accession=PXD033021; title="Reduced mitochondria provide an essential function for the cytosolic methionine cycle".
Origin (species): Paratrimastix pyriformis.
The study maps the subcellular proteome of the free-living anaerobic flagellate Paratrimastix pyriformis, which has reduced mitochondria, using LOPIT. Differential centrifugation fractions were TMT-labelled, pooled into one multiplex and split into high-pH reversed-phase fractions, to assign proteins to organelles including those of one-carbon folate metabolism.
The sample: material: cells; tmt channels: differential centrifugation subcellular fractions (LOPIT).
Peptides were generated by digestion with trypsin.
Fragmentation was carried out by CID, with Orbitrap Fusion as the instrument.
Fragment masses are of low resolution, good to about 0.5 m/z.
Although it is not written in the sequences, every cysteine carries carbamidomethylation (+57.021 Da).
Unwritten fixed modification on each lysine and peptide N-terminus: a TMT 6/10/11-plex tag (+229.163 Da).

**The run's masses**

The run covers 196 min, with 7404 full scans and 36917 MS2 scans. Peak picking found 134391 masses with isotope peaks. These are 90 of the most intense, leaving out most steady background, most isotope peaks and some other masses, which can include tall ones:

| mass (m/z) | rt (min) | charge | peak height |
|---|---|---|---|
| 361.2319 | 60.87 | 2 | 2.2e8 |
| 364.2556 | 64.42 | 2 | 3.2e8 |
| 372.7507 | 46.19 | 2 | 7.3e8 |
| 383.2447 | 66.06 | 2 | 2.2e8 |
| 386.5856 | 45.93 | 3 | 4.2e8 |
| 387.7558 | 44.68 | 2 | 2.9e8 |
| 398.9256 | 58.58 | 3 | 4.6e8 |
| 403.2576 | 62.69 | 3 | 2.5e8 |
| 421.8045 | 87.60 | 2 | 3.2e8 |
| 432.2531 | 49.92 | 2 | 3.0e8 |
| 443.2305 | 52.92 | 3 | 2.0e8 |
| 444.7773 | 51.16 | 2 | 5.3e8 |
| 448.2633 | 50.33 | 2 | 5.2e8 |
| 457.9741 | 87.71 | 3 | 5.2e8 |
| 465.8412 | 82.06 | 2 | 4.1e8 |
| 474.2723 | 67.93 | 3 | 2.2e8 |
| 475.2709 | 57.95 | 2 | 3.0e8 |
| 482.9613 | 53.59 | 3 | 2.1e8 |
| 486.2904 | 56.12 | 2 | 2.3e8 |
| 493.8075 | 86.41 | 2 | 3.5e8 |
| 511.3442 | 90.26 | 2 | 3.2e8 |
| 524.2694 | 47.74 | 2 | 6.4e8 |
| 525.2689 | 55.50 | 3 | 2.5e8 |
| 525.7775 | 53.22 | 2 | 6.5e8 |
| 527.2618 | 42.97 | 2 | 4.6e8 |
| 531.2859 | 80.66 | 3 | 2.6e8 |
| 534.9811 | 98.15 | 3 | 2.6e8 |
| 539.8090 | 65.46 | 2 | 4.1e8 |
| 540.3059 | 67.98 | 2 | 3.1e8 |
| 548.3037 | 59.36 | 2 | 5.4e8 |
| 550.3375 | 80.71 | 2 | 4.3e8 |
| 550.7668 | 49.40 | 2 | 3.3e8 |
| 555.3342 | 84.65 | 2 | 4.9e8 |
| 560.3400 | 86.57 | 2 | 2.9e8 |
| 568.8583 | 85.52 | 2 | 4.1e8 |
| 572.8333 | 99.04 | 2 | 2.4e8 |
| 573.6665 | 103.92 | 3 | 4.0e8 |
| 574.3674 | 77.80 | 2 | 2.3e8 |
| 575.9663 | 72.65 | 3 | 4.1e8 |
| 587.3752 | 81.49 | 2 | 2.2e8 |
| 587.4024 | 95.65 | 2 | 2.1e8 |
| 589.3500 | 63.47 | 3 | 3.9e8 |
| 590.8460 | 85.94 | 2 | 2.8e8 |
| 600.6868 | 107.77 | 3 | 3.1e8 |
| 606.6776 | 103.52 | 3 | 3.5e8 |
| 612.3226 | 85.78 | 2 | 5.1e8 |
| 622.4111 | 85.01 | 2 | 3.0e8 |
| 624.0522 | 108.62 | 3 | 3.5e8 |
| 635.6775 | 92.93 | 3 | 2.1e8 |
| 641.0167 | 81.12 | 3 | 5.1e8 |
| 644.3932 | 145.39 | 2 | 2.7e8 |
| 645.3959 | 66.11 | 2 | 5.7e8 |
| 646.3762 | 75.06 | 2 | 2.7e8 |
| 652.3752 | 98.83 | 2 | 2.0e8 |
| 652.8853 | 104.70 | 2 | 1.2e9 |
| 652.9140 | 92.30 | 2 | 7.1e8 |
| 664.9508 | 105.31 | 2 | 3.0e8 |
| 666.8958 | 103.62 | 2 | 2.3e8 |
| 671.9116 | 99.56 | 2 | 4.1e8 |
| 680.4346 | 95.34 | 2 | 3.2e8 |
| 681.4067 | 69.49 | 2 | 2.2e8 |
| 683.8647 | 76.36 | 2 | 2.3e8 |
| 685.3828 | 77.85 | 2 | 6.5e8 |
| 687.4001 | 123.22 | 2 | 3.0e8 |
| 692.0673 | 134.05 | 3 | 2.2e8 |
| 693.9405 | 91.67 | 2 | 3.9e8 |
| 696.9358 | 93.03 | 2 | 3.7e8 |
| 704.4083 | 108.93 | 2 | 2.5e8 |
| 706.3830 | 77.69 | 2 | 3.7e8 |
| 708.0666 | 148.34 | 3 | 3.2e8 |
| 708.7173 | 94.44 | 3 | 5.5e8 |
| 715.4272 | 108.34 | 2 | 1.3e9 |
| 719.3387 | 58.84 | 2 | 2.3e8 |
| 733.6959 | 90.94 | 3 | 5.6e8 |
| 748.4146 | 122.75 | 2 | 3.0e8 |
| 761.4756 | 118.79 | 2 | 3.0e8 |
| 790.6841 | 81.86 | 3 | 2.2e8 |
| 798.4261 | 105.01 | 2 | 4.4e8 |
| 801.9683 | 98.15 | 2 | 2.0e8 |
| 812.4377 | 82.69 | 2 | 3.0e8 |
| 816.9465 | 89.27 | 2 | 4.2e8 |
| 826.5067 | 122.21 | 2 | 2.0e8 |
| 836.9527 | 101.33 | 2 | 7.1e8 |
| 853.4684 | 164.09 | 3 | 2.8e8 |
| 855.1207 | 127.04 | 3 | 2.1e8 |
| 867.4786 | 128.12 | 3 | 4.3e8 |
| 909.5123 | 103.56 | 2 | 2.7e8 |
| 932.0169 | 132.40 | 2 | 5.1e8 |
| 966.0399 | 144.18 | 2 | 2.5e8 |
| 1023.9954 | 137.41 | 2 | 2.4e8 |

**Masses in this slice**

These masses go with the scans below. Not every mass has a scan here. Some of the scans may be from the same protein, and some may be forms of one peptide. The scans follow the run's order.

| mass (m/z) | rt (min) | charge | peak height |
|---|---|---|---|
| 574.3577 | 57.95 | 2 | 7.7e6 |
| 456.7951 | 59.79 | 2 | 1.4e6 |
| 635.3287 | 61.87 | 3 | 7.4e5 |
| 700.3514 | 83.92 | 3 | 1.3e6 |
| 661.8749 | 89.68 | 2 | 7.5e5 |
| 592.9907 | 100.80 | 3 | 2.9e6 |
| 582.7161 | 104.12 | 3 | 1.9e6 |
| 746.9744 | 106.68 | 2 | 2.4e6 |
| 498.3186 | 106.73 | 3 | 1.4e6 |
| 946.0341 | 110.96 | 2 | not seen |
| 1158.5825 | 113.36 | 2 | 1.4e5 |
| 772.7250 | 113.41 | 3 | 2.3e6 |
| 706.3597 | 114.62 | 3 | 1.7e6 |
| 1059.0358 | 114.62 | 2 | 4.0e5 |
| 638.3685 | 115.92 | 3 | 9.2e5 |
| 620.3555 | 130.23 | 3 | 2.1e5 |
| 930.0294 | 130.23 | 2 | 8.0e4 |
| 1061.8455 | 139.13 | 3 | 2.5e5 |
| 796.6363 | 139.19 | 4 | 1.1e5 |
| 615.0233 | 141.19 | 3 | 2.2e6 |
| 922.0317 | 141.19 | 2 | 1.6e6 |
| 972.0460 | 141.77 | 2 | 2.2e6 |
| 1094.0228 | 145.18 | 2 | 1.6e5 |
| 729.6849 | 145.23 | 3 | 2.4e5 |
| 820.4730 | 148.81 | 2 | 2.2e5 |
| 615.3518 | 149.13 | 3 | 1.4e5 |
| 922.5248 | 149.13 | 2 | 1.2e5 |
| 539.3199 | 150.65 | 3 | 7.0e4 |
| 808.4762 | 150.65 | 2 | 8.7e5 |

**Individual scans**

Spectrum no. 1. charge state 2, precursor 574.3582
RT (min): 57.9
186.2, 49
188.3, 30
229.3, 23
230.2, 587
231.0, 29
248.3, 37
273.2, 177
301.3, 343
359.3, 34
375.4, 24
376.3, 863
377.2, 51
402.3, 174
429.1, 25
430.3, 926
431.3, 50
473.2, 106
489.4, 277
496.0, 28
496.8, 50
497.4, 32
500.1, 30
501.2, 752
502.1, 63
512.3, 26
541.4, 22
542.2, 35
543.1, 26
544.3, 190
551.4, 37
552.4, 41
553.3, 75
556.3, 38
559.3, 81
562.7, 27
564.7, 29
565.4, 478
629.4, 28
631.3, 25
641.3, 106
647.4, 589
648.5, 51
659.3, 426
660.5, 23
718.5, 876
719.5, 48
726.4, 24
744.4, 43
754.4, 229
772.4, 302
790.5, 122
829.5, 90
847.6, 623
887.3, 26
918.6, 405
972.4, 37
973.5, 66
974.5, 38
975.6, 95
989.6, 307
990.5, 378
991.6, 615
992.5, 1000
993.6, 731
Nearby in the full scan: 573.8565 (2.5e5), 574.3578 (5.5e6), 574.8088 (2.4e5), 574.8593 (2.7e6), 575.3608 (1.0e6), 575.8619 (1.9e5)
Top hit: AEAASIK (prob. 0.75); alternatively anything else (prob. 0.25)
Source protein: serine--tRNA ligase (PAPYR_8621, A0ABQ8UAB9), if the peptide is right
Ion assignments:
273.2 a1
301.3 b1
359.3 y1-NH3
376.3 y1
377.2 y1 13C
402.3 a2
430.3 b2
431.3 b2 13C
473.2 a3
489.4 y2
501.2 b3
502.1 b3 13C
544.3 a4
559.3 y3-NH3
565.4 precursor-H2O 2+
629.4 y4-H2O
641.3 b5-H2O
647.4 y4
648.5 y4 13C
659.3 b5
660.5 b5 13C
718.5 y5
719.5 y5 13C
744.4 a6
754.4 b6-H2O
772.4 b6
829.5 y6-H2O
847.6 y6

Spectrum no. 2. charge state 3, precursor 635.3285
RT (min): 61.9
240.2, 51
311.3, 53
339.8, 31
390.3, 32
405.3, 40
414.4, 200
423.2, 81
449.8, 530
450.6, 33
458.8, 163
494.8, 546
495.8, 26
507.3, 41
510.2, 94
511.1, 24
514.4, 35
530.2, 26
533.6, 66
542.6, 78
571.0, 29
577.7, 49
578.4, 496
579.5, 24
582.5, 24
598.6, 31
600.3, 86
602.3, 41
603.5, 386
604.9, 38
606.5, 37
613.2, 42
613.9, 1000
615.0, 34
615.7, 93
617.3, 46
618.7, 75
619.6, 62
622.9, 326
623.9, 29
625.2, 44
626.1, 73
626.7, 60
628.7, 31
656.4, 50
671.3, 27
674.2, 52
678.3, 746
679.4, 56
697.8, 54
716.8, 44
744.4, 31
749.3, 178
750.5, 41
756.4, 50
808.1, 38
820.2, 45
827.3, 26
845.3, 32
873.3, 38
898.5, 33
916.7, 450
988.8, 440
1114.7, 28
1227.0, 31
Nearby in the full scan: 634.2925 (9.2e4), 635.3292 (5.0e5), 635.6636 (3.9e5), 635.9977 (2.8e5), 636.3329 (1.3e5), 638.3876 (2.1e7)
Top hit: AAAATETAPAAAPAPEQH (prob. 0.99)
Source protein: serine--tRNA ligase (PAPYR_8621, A0ABQ8UAB9)
Ion assignments:
414.4 b7-H2O 2+
423.2 b7 2+
458.8 b8 2+
494.8 y10 2+
507.3 b9 2+
510.2 y4
511.1 y4 13C
514.4 b4
578.4 b11 2+
613.9 b12 2+
615.7 b5
678.3 y6
679.4 y6 13C
744.4 b6
749.3 y7
750.5 y7 13C
898.5 b8-H2O
916.7 b8
988.8 y10

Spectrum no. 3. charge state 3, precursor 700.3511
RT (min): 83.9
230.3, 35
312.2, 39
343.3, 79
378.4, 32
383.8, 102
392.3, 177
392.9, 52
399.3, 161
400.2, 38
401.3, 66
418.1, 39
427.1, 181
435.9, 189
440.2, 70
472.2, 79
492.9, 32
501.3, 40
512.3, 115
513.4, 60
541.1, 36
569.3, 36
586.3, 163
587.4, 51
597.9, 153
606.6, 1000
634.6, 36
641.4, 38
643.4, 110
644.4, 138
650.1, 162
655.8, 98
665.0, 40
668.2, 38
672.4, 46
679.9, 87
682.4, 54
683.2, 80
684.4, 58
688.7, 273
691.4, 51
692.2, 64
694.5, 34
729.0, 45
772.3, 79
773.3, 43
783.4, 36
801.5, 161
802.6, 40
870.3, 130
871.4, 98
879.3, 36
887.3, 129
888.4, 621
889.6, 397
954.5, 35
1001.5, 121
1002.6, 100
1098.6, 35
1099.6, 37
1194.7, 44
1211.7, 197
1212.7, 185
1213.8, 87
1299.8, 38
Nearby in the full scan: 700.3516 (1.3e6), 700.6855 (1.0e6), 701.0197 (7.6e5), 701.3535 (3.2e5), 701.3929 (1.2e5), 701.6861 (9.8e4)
Top hit: IENNTSPLNDEMLSHR (prob. 0.99)
Source protein: DNA-directed RNA polymerase II subunit rpb3 (PAPYR_1158, A0ABQ8UV80)
Ion assignments:
312.2 y2
343.3 b1
399.3 y3
400.2 y3 13C
472.2 b2
501.3 y8 2+
512.3 y4
569.3 b3-NH3
586.3 b3 or y15 3+
606.6 y10 2+
643.4 y5
650.1 y11 2+
672.4 a4
682.4 b4-H2O
691.4 y12-H2O 2+
729.0 b11 2+
772.3 y6
773.3 y6 13C
783.4 b5-H2O
801.5 b5
802.6 b5 13C
887.3 y7
888.4 b6
1001.5 y8
1098.6 b8
1211.7 y10

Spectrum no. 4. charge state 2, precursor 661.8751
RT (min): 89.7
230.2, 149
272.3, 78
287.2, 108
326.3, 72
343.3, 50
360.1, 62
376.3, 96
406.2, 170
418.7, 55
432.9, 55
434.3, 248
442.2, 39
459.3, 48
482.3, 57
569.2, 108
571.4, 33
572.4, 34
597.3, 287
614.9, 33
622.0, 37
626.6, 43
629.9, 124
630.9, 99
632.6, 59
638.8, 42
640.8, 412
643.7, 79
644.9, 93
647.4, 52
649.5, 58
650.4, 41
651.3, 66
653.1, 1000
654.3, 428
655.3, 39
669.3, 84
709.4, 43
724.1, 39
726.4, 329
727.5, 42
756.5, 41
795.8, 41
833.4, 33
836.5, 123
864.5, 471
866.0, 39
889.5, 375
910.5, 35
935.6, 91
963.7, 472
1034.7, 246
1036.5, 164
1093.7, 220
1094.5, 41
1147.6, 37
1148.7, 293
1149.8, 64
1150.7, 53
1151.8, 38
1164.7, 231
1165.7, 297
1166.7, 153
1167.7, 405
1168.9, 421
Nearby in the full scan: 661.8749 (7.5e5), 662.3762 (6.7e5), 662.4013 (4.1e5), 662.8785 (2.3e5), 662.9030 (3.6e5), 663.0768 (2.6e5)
Top hit: GFYGPIVANR (prob. 0.99)
Source protein: Uncharacterized protein (PAPYR_7622, A0ABQ8UDX6)
Ion assignments:
287.2 b1
360.1 y3
406.2 a2
434.3 b2
442.2 y4-NH3
459.3 y4
569.2 a3
572.4 y5
597.3 b3
653.1 precursor-H2O 2+
669.3 y6
709.4 y7-NH3
726.4 y7
727.5 y7 13C
836.5 a6
864.5 b6
889.5 y8
963.7 b7
1034.7 b8
1036.5 y9
1148.7 b9
1149.8 b9 13C

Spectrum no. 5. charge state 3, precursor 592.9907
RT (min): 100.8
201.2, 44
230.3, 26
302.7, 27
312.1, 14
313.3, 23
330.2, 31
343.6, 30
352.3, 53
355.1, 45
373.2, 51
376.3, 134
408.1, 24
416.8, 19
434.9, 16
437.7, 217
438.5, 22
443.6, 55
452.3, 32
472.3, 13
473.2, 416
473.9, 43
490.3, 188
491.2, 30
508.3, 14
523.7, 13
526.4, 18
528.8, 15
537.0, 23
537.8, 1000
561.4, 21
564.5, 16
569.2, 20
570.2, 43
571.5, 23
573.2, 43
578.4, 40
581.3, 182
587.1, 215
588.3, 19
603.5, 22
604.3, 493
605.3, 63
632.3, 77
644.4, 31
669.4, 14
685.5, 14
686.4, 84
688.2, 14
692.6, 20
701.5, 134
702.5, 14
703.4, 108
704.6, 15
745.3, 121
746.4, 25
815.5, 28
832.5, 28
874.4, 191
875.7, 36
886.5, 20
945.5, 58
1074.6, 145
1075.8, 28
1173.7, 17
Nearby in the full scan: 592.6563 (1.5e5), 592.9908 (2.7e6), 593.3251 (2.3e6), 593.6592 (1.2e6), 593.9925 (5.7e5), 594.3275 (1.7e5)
Top hit: EMAALEAEVNNK (prob. 0.99)
Source protein: serine--tRNA ligase (PAPYR_8621, A0ABQ8UAB9)
Ion assignments:
302.7 y3 2+
352.3 y4 2+
376.3 y1
437.7 b6 2+
452.3 y6 2+
473.2 b7 2+
490.3 y2 or b2
537.8 b8 2+
561.4 b3
573.2 y8 2+
578.4 b9-H2O 2+
604.3 y3
605.3 y3 13C
632.3 b4
686.4 y4-NH3
701.5 b11 2+
703.4 y4
704.6 y4 13C
745.3 b5
746.4 b5 13C
815.5 y5-NH3
832.5 y5
874.4 b6
945.5 b7
1074.6 b8
1075.8 b8 13C
1173.7 b9

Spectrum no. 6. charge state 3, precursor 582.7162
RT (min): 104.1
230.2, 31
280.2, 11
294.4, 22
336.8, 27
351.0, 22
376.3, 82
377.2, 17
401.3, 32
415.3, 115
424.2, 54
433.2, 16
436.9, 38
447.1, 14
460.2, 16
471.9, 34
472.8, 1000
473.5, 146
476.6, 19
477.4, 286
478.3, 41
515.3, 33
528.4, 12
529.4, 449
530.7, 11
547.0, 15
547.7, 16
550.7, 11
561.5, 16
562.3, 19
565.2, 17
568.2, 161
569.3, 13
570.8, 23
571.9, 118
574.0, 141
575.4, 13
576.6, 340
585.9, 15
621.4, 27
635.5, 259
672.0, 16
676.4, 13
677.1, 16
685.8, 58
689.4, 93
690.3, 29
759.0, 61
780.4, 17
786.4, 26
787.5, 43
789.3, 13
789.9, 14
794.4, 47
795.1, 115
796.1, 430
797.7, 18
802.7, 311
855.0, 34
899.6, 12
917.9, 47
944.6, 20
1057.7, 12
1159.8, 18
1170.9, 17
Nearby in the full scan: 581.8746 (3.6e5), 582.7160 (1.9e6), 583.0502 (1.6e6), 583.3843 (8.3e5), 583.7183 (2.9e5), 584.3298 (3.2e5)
Top hit: KIEDLLVTK (prob. 0.99)
Source protein: DNA-directed RNA polymerase II subunit rpb3 (PAPYR_1158, A0ABQ8UV80)
Ion assignments:
294.4 b1 2+
351.0 b2 2+
376.3 y1
377.2 y1 13C
415.3 b3 2+
472.8 b4 2+
477.4 y2
478.3 y2 13C
529.4 b5 2+
576.6 y3
635.5 b7 2+
689.4 y4
690.3 y4 13C
802.7 y5
917.9 y6

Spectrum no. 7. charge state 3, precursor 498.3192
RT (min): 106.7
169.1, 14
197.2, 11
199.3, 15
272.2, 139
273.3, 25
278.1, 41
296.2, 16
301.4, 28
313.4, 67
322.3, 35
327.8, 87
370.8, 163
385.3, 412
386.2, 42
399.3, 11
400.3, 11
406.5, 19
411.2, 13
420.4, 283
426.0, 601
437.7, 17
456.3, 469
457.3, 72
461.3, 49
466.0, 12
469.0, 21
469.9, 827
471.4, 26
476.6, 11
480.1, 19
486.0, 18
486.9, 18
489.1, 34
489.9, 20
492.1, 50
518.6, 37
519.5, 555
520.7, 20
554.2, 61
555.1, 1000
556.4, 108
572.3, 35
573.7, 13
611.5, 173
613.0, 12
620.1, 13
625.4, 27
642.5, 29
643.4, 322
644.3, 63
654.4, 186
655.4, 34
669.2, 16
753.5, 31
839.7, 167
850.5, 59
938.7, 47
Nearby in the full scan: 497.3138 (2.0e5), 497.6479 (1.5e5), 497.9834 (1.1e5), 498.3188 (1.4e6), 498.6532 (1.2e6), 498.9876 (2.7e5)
Top hit: AVATAPVVVAIPR (prob. 0.99)
Source protein: F-box domain-containing protein (PAPYR_1575, A0ABQ8UTY9)
Ion assignments:
272.2 y2
278.1 y5 2+
327.8 y6 2+
370.8 b6 2+
385.3 y3
386.2 y3 13C
420.4 b7 2+
426.0 y8 2+
456.3 y4
457.3 y4 13C
469.9 b8 2+
471.4 b3
519.5 b9 2+
555.1 b10 2+
572.3 b4
611.5 b11 2+
625.4 b5-H2O
643.4 b5
644.3 b5 13C
654.4 y6
655.4 y6 13C
753.5 y7
839.7 b7
850.5 y8
938.7 b8

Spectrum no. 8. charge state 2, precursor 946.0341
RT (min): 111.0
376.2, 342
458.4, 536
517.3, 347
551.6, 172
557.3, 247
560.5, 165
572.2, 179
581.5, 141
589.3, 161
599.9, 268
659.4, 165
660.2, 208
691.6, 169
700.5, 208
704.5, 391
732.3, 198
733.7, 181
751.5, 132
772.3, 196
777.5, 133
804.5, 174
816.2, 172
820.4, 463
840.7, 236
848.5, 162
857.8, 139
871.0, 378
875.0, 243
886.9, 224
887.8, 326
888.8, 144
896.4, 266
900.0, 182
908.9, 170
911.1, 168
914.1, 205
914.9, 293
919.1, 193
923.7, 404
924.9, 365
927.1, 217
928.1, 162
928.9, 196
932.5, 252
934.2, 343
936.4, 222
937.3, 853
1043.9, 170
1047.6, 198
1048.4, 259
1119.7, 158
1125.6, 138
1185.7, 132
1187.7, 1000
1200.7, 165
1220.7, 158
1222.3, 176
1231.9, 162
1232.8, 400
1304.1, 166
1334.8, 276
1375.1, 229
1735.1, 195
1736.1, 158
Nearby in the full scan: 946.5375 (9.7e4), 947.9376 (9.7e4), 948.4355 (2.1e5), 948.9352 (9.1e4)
Top hit: no confident match

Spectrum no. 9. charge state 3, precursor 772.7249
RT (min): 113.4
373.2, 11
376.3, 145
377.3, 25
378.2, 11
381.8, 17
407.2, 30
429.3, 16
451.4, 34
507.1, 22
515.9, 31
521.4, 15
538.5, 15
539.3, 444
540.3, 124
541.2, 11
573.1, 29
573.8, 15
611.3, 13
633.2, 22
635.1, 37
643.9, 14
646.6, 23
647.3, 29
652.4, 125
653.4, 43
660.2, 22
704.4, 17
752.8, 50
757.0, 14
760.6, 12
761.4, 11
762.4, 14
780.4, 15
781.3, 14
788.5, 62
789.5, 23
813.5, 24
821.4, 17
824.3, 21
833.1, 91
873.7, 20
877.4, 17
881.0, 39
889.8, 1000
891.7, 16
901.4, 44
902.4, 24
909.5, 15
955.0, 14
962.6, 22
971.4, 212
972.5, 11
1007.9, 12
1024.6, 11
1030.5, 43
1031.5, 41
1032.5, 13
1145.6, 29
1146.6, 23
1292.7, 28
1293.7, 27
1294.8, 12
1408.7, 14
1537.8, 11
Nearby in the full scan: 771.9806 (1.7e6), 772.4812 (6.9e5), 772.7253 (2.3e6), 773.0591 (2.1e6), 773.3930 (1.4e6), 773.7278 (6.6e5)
Top hit: AQCAQLEDFDEQLYK (prob. 0.99)
Source protein: serine--tRNA ligase (PAPYR_8621, A0ABQ8UAB9)
Ion assignments:
376.3 y1
377.3 y1 13C
515.9 b7 2+
539.3 y2
540.3 y2 13C
652.4 y3
653.4 y3 13C
660.2 b4
788.5 b5
789.5 b5 13C
833.1 b12 2+
889.8 b13 2+
901.4 b6
902.4 b6 13C
971.4 b14 2+
1030.5 b7
1145.6 b8
1146.6 b8 13C
1292.7 b9
1293.7 b9 13C

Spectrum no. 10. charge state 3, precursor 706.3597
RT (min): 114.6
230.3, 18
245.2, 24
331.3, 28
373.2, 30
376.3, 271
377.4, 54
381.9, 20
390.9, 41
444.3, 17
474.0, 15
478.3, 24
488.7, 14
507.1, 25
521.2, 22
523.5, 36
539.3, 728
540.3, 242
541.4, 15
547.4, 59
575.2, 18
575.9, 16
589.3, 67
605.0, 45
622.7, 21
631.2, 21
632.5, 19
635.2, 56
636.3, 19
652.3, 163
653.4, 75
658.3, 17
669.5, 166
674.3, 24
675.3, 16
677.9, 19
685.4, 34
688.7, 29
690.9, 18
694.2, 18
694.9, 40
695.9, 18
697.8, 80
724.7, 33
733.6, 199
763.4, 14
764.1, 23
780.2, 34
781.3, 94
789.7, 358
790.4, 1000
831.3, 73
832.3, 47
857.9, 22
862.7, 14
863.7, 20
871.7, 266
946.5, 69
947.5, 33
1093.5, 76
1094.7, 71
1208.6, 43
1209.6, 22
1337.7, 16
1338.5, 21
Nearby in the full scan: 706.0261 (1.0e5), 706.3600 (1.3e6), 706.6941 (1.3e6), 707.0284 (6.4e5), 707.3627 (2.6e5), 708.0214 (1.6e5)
Relative to scan 9, the neutral mass is about 199.10 Da lighter. Shared peaks include scan 9's y1, y2 and y3. Shifted by that mass, divided by the ion's charge: scan 9's b5 to 589.3 (b3 here), b7 to 831.3 (b5 here), b8 to 946.5 (b6 here), b9 to 1093.5 (b7 here), b12 2+ to 733.6 (b10 2+ here).
Top hit: CAQLEDFDEQLYK (prob. 0.99)
Source protein: serine--tRNA ligase (PAPYR_8621, A0ABQ8UAB9)
Ion assignments:
376.3 y1
377.4 y1 13C
390.9 y4 2+
521.2 y2-H2O
539.3 y2
540.3 y2 13C
547.4 b7 2+
589.3 b3
605.0 b8 2+
652.3 y3
653.4 y3 13C
669.5 b9 2+
685.4 b4-NH3
733.6 b10 2+
781.3 b11-H2O 2+ or b11-NH3 2+
789.7 b11 2+
831.3 b5
832.3 b5 13C
871.7 b12 2+
946.5 b6
947.5 b6 13C
1093.5 b7
1208.6 b8
1209.6 b8 13C
1337.7 b9

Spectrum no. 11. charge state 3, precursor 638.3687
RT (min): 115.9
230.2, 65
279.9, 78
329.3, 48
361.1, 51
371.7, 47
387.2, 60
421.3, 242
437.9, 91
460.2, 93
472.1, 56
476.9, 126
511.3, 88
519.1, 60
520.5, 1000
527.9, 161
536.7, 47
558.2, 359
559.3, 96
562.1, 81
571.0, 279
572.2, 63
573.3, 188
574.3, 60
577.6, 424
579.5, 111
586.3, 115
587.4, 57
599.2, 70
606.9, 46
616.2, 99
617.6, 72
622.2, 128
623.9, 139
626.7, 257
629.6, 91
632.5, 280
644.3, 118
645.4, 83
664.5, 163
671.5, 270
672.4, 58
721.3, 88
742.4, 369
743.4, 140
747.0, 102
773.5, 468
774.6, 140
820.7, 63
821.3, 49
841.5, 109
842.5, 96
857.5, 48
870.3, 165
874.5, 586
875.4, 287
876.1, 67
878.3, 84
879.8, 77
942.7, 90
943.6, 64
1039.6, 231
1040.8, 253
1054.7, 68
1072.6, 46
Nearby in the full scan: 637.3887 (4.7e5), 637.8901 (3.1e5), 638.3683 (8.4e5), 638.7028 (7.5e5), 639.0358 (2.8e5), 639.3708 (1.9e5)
Top hit: VMIAETPTVAIHFVR (prob. 0.99)
Source protein: DNA-directed RNA polymerase II subunit rpb3 (PAPYR_1158, A0ABQ8UV80)
Ion assignments:
279.9 y4 2+
329.3 b1
371.7 y6 2+
421.3 y3 or y7 2+
460.2 b2
472.1 y8 2+
520.5 y9 2+
527.9 b8-H2O 2+
536.7 b8 2+
558.2 y4
559.3 y4 13C
571.0 y10 2+
573.3 b3
574.3 b3 13C
577.6 b9-H2O 2+
586.3 b9 2+
622.2 b10 2+
632.5 precursor-H2O 3+
644.3 b4
671.5 y5
672.4 y5 13C
742.4 y6
743.4 y6 13C
747.0 b12 2+
773.5 b5
774.6 b5 13C
820.7 b13 2+
841.5 y7
870.3 b14 2+
874.5 b6
875.4 b6 13C
942.7 y8
943.6 y8 13C
1039.6 y9
1072.6 b8

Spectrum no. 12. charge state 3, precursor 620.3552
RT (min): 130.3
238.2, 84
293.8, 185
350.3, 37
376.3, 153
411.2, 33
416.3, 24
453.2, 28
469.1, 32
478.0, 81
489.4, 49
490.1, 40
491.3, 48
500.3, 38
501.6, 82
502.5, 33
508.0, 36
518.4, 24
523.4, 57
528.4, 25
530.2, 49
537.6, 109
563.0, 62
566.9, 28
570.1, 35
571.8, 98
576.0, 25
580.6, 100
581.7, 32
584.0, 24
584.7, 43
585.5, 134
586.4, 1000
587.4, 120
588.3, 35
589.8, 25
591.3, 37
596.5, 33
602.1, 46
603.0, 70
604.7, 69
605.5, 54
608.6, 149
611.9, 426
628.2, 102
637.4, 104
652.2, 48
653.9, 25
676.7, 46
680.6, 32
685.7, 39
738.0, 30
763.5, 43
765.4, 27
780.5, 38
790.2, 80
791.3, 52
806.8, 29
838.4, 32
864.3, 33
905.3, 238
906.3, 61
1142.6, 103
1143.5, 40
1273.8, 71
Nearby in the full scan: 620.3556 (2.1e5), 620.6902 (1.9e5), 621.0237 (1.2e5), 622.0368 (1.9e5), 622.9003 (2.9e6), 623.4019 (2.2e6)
Top hit: NM[Oxidation]WIDPASLPLK (prob. 0.99)
Source protein: serine--tRNA ligase (PAPYR_8621, A0ABQ8UAB9)
Ion assignments:
293.8 y3 2+
376.3 y1
478.0 y7 2+
489.4 y2
491.3 b2
501.6 b6 2+
537.6 b7 2+
571.8 b8-H2O 2+
580.6 b8 2+
586.4 y3
587.4 y3 13C
628.2 b9-H2O 2+
637.4 b9 2+
905.3 b5
906.3 b5 13C
1142.6 b8-H2O
1273.8 b9

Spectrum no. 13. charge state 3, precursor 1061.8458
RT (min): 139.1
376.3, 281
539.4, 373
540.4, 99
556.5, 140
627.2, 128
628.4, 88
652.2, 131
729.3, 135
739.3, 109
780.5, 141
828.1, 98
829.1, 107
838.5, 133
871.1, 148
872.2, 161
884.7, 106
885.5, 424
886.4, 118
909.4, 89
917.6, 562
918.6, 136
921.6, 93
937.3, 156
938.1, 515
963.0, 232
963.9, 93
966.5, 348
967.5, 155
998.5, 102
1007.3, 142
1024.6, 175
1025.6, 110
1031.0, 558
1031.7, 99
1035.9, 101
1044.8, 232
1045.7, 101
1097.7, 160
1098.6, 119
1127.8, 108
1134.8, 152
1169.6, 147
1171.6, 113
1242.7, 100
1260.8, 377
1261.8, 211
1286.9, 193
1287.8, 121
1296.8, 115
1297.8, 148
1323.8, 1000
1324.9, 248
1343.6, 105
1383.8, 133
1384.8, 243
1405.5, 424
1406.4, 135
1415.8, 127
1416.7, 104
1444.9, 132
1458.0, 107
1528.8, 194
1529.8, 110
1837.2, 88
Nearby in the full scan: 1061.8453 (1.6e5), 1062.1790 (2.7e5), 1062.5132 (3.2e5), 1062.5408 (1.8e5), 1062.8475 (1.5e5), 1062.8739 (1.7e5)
Top hit: FM[Oxidation]NQSIMAQCAQLEDFDEQLYK (prob. 0.90); alternatively FMNQSIM[Oxidation]AQCAQLEDFDEQLYK (prob. 0.10)
Source protein: serine--tRNA ligase (PAPYR_8621, A0ABQ8UAB9)
Ion assignments for the leading candidate:
376.3 y1
539.4 y2
540.4 y2 13C
780.5 y4
829.1 y11 2+
966.5 b6
967.5 b6 13C
1024.6 y6
1025.6 y6 13C
1097.7 b7
1098.6 b7 13C
1171.6 y7
1296.8 b9
1415.8 y9
1416.7 y9 13C
1528.8 y10
1529.8 y10 13C

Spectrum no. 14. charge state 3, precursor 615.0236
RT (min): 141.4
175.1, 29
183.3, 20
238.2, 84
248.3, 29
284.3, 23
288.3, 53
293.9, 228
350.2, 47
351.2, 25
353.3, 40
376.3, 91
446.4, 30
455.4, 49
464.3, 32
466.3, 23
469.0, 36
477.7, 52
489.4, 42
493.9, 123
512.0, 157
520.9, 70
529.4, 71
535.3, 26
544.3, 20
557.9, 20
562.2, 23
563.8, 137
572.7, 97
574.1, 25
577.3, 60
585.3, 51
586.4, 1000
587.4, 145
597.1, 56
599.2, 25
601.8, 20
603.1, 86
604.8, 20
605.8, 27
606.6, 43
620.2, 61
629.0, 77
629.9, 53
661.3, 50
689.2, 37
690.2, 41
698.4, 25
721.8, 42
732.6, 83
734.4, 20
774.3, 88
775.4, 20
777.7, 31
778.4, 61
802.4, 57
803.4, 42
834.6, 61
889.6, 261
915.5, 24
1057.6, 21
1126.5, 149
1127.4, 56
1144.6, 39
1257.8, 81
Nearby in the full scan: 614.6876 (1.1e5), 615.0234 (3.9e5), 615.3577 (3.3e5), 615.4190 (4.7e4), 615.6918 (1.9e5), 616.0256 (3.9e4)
Compared with scan 12, the neutral mass is about 15.99 Da lighter. The peaks in common include scan 12's y1, y2, y3 and y3 2+. Shifted by that mass, divided by the ion's charge: scan 12's b5 to 889.6, b6 2+ to 493.9, b7 2+ to 529.4, b8 2+ to 572.7, b9 to 1257.8.
Top hit: NMWIDPASLPLK (prob. 0.99)
Source protein: serine--tRNA ligase (PAPYR_8621, A0ABQ8UAB9)
Ion assignments:
238.2 b2 2+
293.9 y3 2+
376.3 y1
489.4 y2
493.9 b6 2+
529.4 b7 2+
535.3 y8 2+
563.8 b8-H2O 2+
572.7 b8 2+
586.4 y3
587.4 y3 13C
661.3 b3
774.3 b4
775.4 b4 13C
889.6 b5
1057.6 b7
1126.5 b8-H2O
1127.4 b8-H2O 13C
1144.6 b8
1257.8 b9

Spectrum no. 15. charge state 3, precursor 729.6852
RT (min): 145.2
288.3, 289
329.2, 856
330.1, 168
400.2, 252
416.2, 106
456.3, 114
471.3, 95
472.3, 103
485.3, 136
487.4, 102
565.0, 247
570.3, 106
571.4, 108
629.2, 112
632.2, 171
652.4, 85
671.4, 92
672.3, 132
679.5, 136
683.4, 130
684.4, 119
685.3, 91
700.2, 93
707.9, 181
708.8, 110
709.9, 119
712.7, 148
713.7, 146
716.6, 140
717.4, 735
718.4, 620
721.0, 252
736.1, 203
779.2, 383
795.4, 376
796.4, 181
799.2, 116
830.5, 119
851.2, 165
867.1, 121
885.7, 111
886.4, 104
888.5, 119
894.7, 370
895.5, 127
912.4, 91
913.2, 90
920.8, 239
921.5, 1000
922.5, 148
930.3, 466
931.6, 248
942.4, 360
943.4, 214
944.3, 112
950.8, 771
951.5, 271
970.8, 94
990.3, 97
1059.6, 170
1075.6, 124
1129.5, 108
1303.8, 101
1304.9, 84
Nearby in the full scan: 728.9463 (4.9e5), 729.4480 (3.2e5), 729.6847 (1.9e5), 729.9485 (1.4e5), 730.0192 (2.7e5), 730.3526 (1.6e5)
Top hit: TGMLYFWDNIDDSAPGR (prob. 0.99)
Source protein: F-box domain-containing protein (PAPYR_1575, A0ABQ8UTY9)
Ion assignments:
329.2 y3
400.2 y4
416.2 y8 2+
487.4 y5
632.2 b4
679.5 b9 2+
700.2 y7-NH3
717.4 y7
736.1 b10 2+
795.4 b5
796.4 b5 13C
830.5 y8
851.2 b12 2+
894.7 b13 2+
930.3 b14 2+
942.4 b6
943.4 b6 13C
1059.6 y10

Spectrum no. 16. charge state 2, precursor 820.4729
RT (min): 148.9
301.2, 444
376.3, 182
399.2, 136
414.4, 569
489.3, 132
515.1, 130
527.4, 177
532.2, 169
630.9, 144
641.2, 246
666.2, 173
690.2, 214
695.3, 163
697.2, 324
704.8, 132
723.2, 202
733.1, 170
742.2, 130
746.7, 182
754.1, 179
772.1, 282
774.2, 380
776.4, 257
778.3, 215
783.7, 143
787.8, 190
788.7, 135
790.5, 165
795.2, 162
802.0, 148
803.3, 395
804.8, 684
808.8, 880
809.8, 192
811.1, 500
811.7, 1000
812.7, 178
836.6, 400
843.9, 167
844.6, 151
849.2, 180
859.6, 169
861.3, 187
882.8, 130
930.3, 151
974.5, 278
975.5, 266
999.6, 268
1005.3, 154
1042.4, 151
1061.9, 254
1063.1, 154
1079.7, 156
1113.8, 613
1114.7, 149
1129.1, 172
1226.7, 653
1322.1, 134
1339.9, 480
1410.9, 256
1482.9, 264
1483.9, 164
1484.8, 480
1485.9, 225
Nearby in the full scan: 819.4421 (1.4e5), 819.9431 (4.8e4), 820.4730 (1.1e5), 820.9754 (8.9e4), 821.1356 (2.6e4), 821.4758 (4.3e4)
Top hit: ALINYGISFLSGR (prob. 0.99)
Source protein: serine--tRNA ligase (PAPYR_8621, A0ABQ8UAB9)
Ion assignments:
301.2 b1
414.4 b2
527.4 b3
666.2 y6
804.8 b5
811.7 precursor-H2O 2+
836.6 y8
844.6 b6-NH3
974.5 b7
999.6 y9
1061.9 b8
1113.8 y10
1114.7 y10 13C
1226.7 y11
1339.9 y12

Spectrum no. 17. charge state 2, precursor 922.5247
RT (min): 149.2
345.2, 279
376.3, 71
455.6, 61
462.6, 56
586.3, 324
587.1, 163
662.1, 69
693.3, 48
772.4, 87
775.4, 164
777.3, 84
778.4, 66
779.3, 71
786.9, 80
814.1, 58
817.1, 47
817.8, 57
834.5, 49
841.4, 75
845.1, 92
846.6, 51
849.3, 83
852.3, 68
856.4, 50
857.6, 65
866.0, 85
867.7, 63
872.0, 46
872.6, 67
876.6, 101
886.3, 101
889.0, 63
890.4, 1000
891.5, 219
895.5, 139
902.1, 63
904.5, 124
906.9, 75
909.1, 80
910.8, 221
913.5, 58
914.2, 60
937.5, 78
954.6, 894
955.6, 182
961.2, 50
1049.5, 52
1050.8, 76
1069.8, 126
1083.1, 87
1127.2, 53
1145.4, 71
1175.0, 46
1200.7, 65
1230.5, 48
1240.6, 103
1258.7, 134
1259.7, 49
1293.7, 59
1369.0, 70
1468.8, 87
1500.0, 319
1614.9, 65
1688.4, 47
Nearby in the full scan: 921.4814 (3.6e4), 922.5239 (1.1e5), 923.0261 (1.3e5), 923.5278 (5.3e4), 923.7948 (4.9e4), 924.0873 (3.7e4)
Compared with scan 12, the neutral mass is about 15.01 Da lighter. Recurring here: scan 12's y1 and y3. Shifted by that mass: that scan's b5 to 890.4, b9 to 1258.7.
Top hit: N[Deamidated]MWIDPASLPLK (prob. 0.99)
Source protein: serine--tRNA ligase (PAPYR_8621, A0ABQ8UAB9)
Ion assignments:
345.2 b1
376.3 y1
586.3 y3
775.4 b4
857.6 y6
890.4 b5
891.5 b5 13C
913.5 precursor-H2O 2+
954.6 y7
955.6 y7 13C
1069.8 y8
1145.4 b8
1240.6 b9-H2O
1258.7 b9
1259.7 b9 13C
1369.0 y10
1468.8 b11
1500.0 y11

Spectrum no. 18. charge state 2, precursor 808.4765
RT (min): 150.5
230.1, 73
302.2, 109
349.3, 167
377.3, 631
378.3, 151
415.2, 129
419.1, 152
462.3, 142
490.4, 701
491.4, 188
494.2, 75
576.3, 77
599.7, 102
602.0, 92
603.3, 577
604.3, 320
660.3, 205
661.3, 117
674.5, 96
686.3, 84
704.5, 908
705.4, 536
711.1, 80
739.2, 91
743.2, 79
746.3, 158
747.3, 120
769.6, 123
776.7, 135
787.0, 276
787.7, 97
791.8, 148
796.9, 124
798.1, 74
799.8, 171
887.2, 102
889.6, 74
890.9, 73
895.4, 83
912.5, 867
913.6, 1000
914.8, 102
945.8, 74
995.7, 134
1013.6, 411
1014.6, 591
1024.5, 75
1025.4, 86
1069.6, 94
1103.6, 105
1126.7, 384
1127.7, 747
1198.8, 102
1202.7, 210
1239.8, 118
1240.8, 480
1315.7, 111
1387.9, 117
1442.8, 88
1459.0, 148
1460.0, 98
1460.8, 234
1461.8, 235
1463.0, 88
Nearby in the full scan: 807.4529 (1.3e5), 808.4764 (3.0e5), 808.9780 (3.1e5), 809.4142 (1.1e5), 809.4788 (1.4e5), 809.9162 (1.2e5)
Top hit: FIITPPGLELMR (prob. 0.99)
Source protein: Casein kinase II subunit beta (PAPYR_7441, A0ABQ8UD20)
Ion assignments:
349.3 a1
377.3 b1
378.3 b1 13C
462.3 a2
490.4 b2
491.4 b2 13C
603.3 b3
704.5 b4
705.4 b4 13C
799.8 precursor-H2O 2+
912.5 y8
1013.6 y9
1126.7 y10
1239.8 y11

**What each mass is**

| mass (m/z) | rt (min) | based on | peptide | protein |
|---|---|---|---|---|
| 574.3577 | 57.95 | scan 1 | AEAASIK (uncertain) | serine--tRNA ligase (A0ABQ8UAB9), if the peptide is right |
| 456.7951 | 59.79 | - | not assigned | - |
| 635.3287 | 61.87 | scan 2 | AAAATETAPAAAPAPEQH | serine--tRNA ligase (A0ABQ8UAB9) |
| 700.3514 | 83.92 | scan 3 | IENNTSPLNDEMLSHR | DNA-directed RNA polymerase II subunit rpb3 (A0ABQ8UV80) |
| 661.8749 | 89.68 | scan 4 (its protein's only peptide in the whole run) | GFYGPIVANR | Uncharacterized protein (A0ABQ8UDX6) (rests on one peptide) |
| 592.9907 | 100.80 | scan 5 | EMAALEAEVNNK | serine--tRNA ligase (A0ABQ8UAB9) |
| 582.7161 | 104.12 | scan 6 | KIEDLLVTK | DNA-directed RNA polymerase II subunit rpb3 (A0ABQ8UV80) |
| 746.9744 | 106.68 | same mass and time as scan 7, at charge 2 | AVATAPVVVAIPR | F-box domain-containing protein (A0ABQ8UTY9) |
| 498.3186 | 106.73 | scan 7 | AVATAPVVVAIPR | F-box domain-containing protein (A0ABQ8UTY9) |
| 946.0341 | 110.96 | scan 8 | not assigned | - |
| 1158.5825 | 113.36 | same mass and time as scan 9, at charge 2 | AQCAQLEDFDEQLYK | serine--tRNA ligase (A0ABQ8UAB9) |
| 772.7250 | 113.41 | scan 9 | AQCAQLEDFDEQLYK | serine--tRNA ligase (A0ABQ8UAB9) |
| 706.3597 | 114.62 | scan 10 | CAQLEDFDEQLYK | serine--tRNA ligase (A0ABQ8UAB9) |
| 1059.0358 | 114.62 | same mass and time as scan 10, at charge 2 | CAQLEDFDEQLYK | serine--tRNA ligase (A0ABQ8UAB9) |
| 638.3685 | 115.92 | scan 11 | VMIAETPTVAIHFVR | DNA-directed RNA polymerase II subunit rpb3 (A0ABQ8UV80) |
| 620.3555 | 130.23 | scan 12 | NM[Oxidation]WIDPASLPLK | serine--tRNA ligase (A0ABQ8UAB9) |
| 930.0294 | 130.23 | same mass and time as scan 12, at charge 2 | NM[Oxidation]WIDPASLPLK | serine--tRNA ligase (A0ABQ8UAB9) |
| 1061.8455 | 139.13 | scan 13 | FM[Oxidation]NQSIMAQCAQLEDFDEQLYK (site uncertain) | serine--tRNA ligase (A0ABQ8UAB9) |
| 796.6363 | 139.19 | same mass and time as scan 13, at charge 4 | FM[Oxidation]NQSIMAQCAQLEDFDEQLYK (site uncertain) | serine--tRNA ligase (A0ABQ8UAB9) |
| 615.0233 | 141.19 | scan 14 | NMWIDPASLPLK | serine--tRNA ligase (A0ABQ8UAB9) |
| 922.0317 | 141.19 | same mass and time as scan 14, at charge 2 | NMWIDPASLPLK | serine--tRNA ligase (A0ABQ8UAB9) |
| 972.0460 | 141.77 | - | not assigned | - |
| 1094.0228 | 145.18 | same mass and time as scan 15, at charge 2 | TGMLYFWDNIDDSAPGR | F-box domain-containing protein (A0ABQ8UTY9) |
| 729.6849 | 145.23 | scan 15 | TGMLYFWDNIDDSAPGR | F-box domain-containing protein (A0ABQ8UTY9) |
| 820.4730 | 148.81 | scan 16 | ALINYGISFLSGR | serine--tRNA ligase (A0ABQ8UAB9) |
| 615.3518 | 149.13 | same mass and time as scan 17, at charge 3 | N[Deamidated]MWIDPASLPLK | serine--tRNA ligase (A0ABQ8UAB9) |
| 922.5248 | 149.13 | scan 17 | N[Deamidated]MWIDPASLPLK | serine--tRNA ligase (A0ABQ8UAB9) |
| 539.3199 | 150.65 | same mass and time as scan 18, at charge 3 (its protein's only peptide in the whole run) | FIITPPGLELMR | Casein kinase II subunit beta (A0ABQ8UD20) (rests on one peptide) |
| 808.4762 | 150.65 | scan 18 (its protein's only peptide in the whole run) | FIITPPGLELMR | Casein kinase II subunit beta (A0ABQ8UD20) (rests on one peptide) |

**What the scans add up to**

- Scans 2, 5, 9, 10, 12, 13, 14, 16 and 17: 7 peptides of serine--tRNA ligase (PAPYR_8621, A0ABQ8UAB9). These scans cover residues 118-129, 207-219, 229-250, 274-285 and 502-519 of its 519 residues. Scan 1 may belong here too.
- Scans 3, 6 and 11: 3 peptides of DNA-directed RNA polymerase II subunit rpb3 (PAPYR_1158, A0ABQ8UV80). These scans cover residues 19-49 and 263-271 of its 279 residues.
- Scans 7 and 15: 2 peptides of F-box domain-containing protein (PAPYR_1575, A0ABQ8UTY9). These scans cover residues 132-144 and 345-361 of its 376 residues.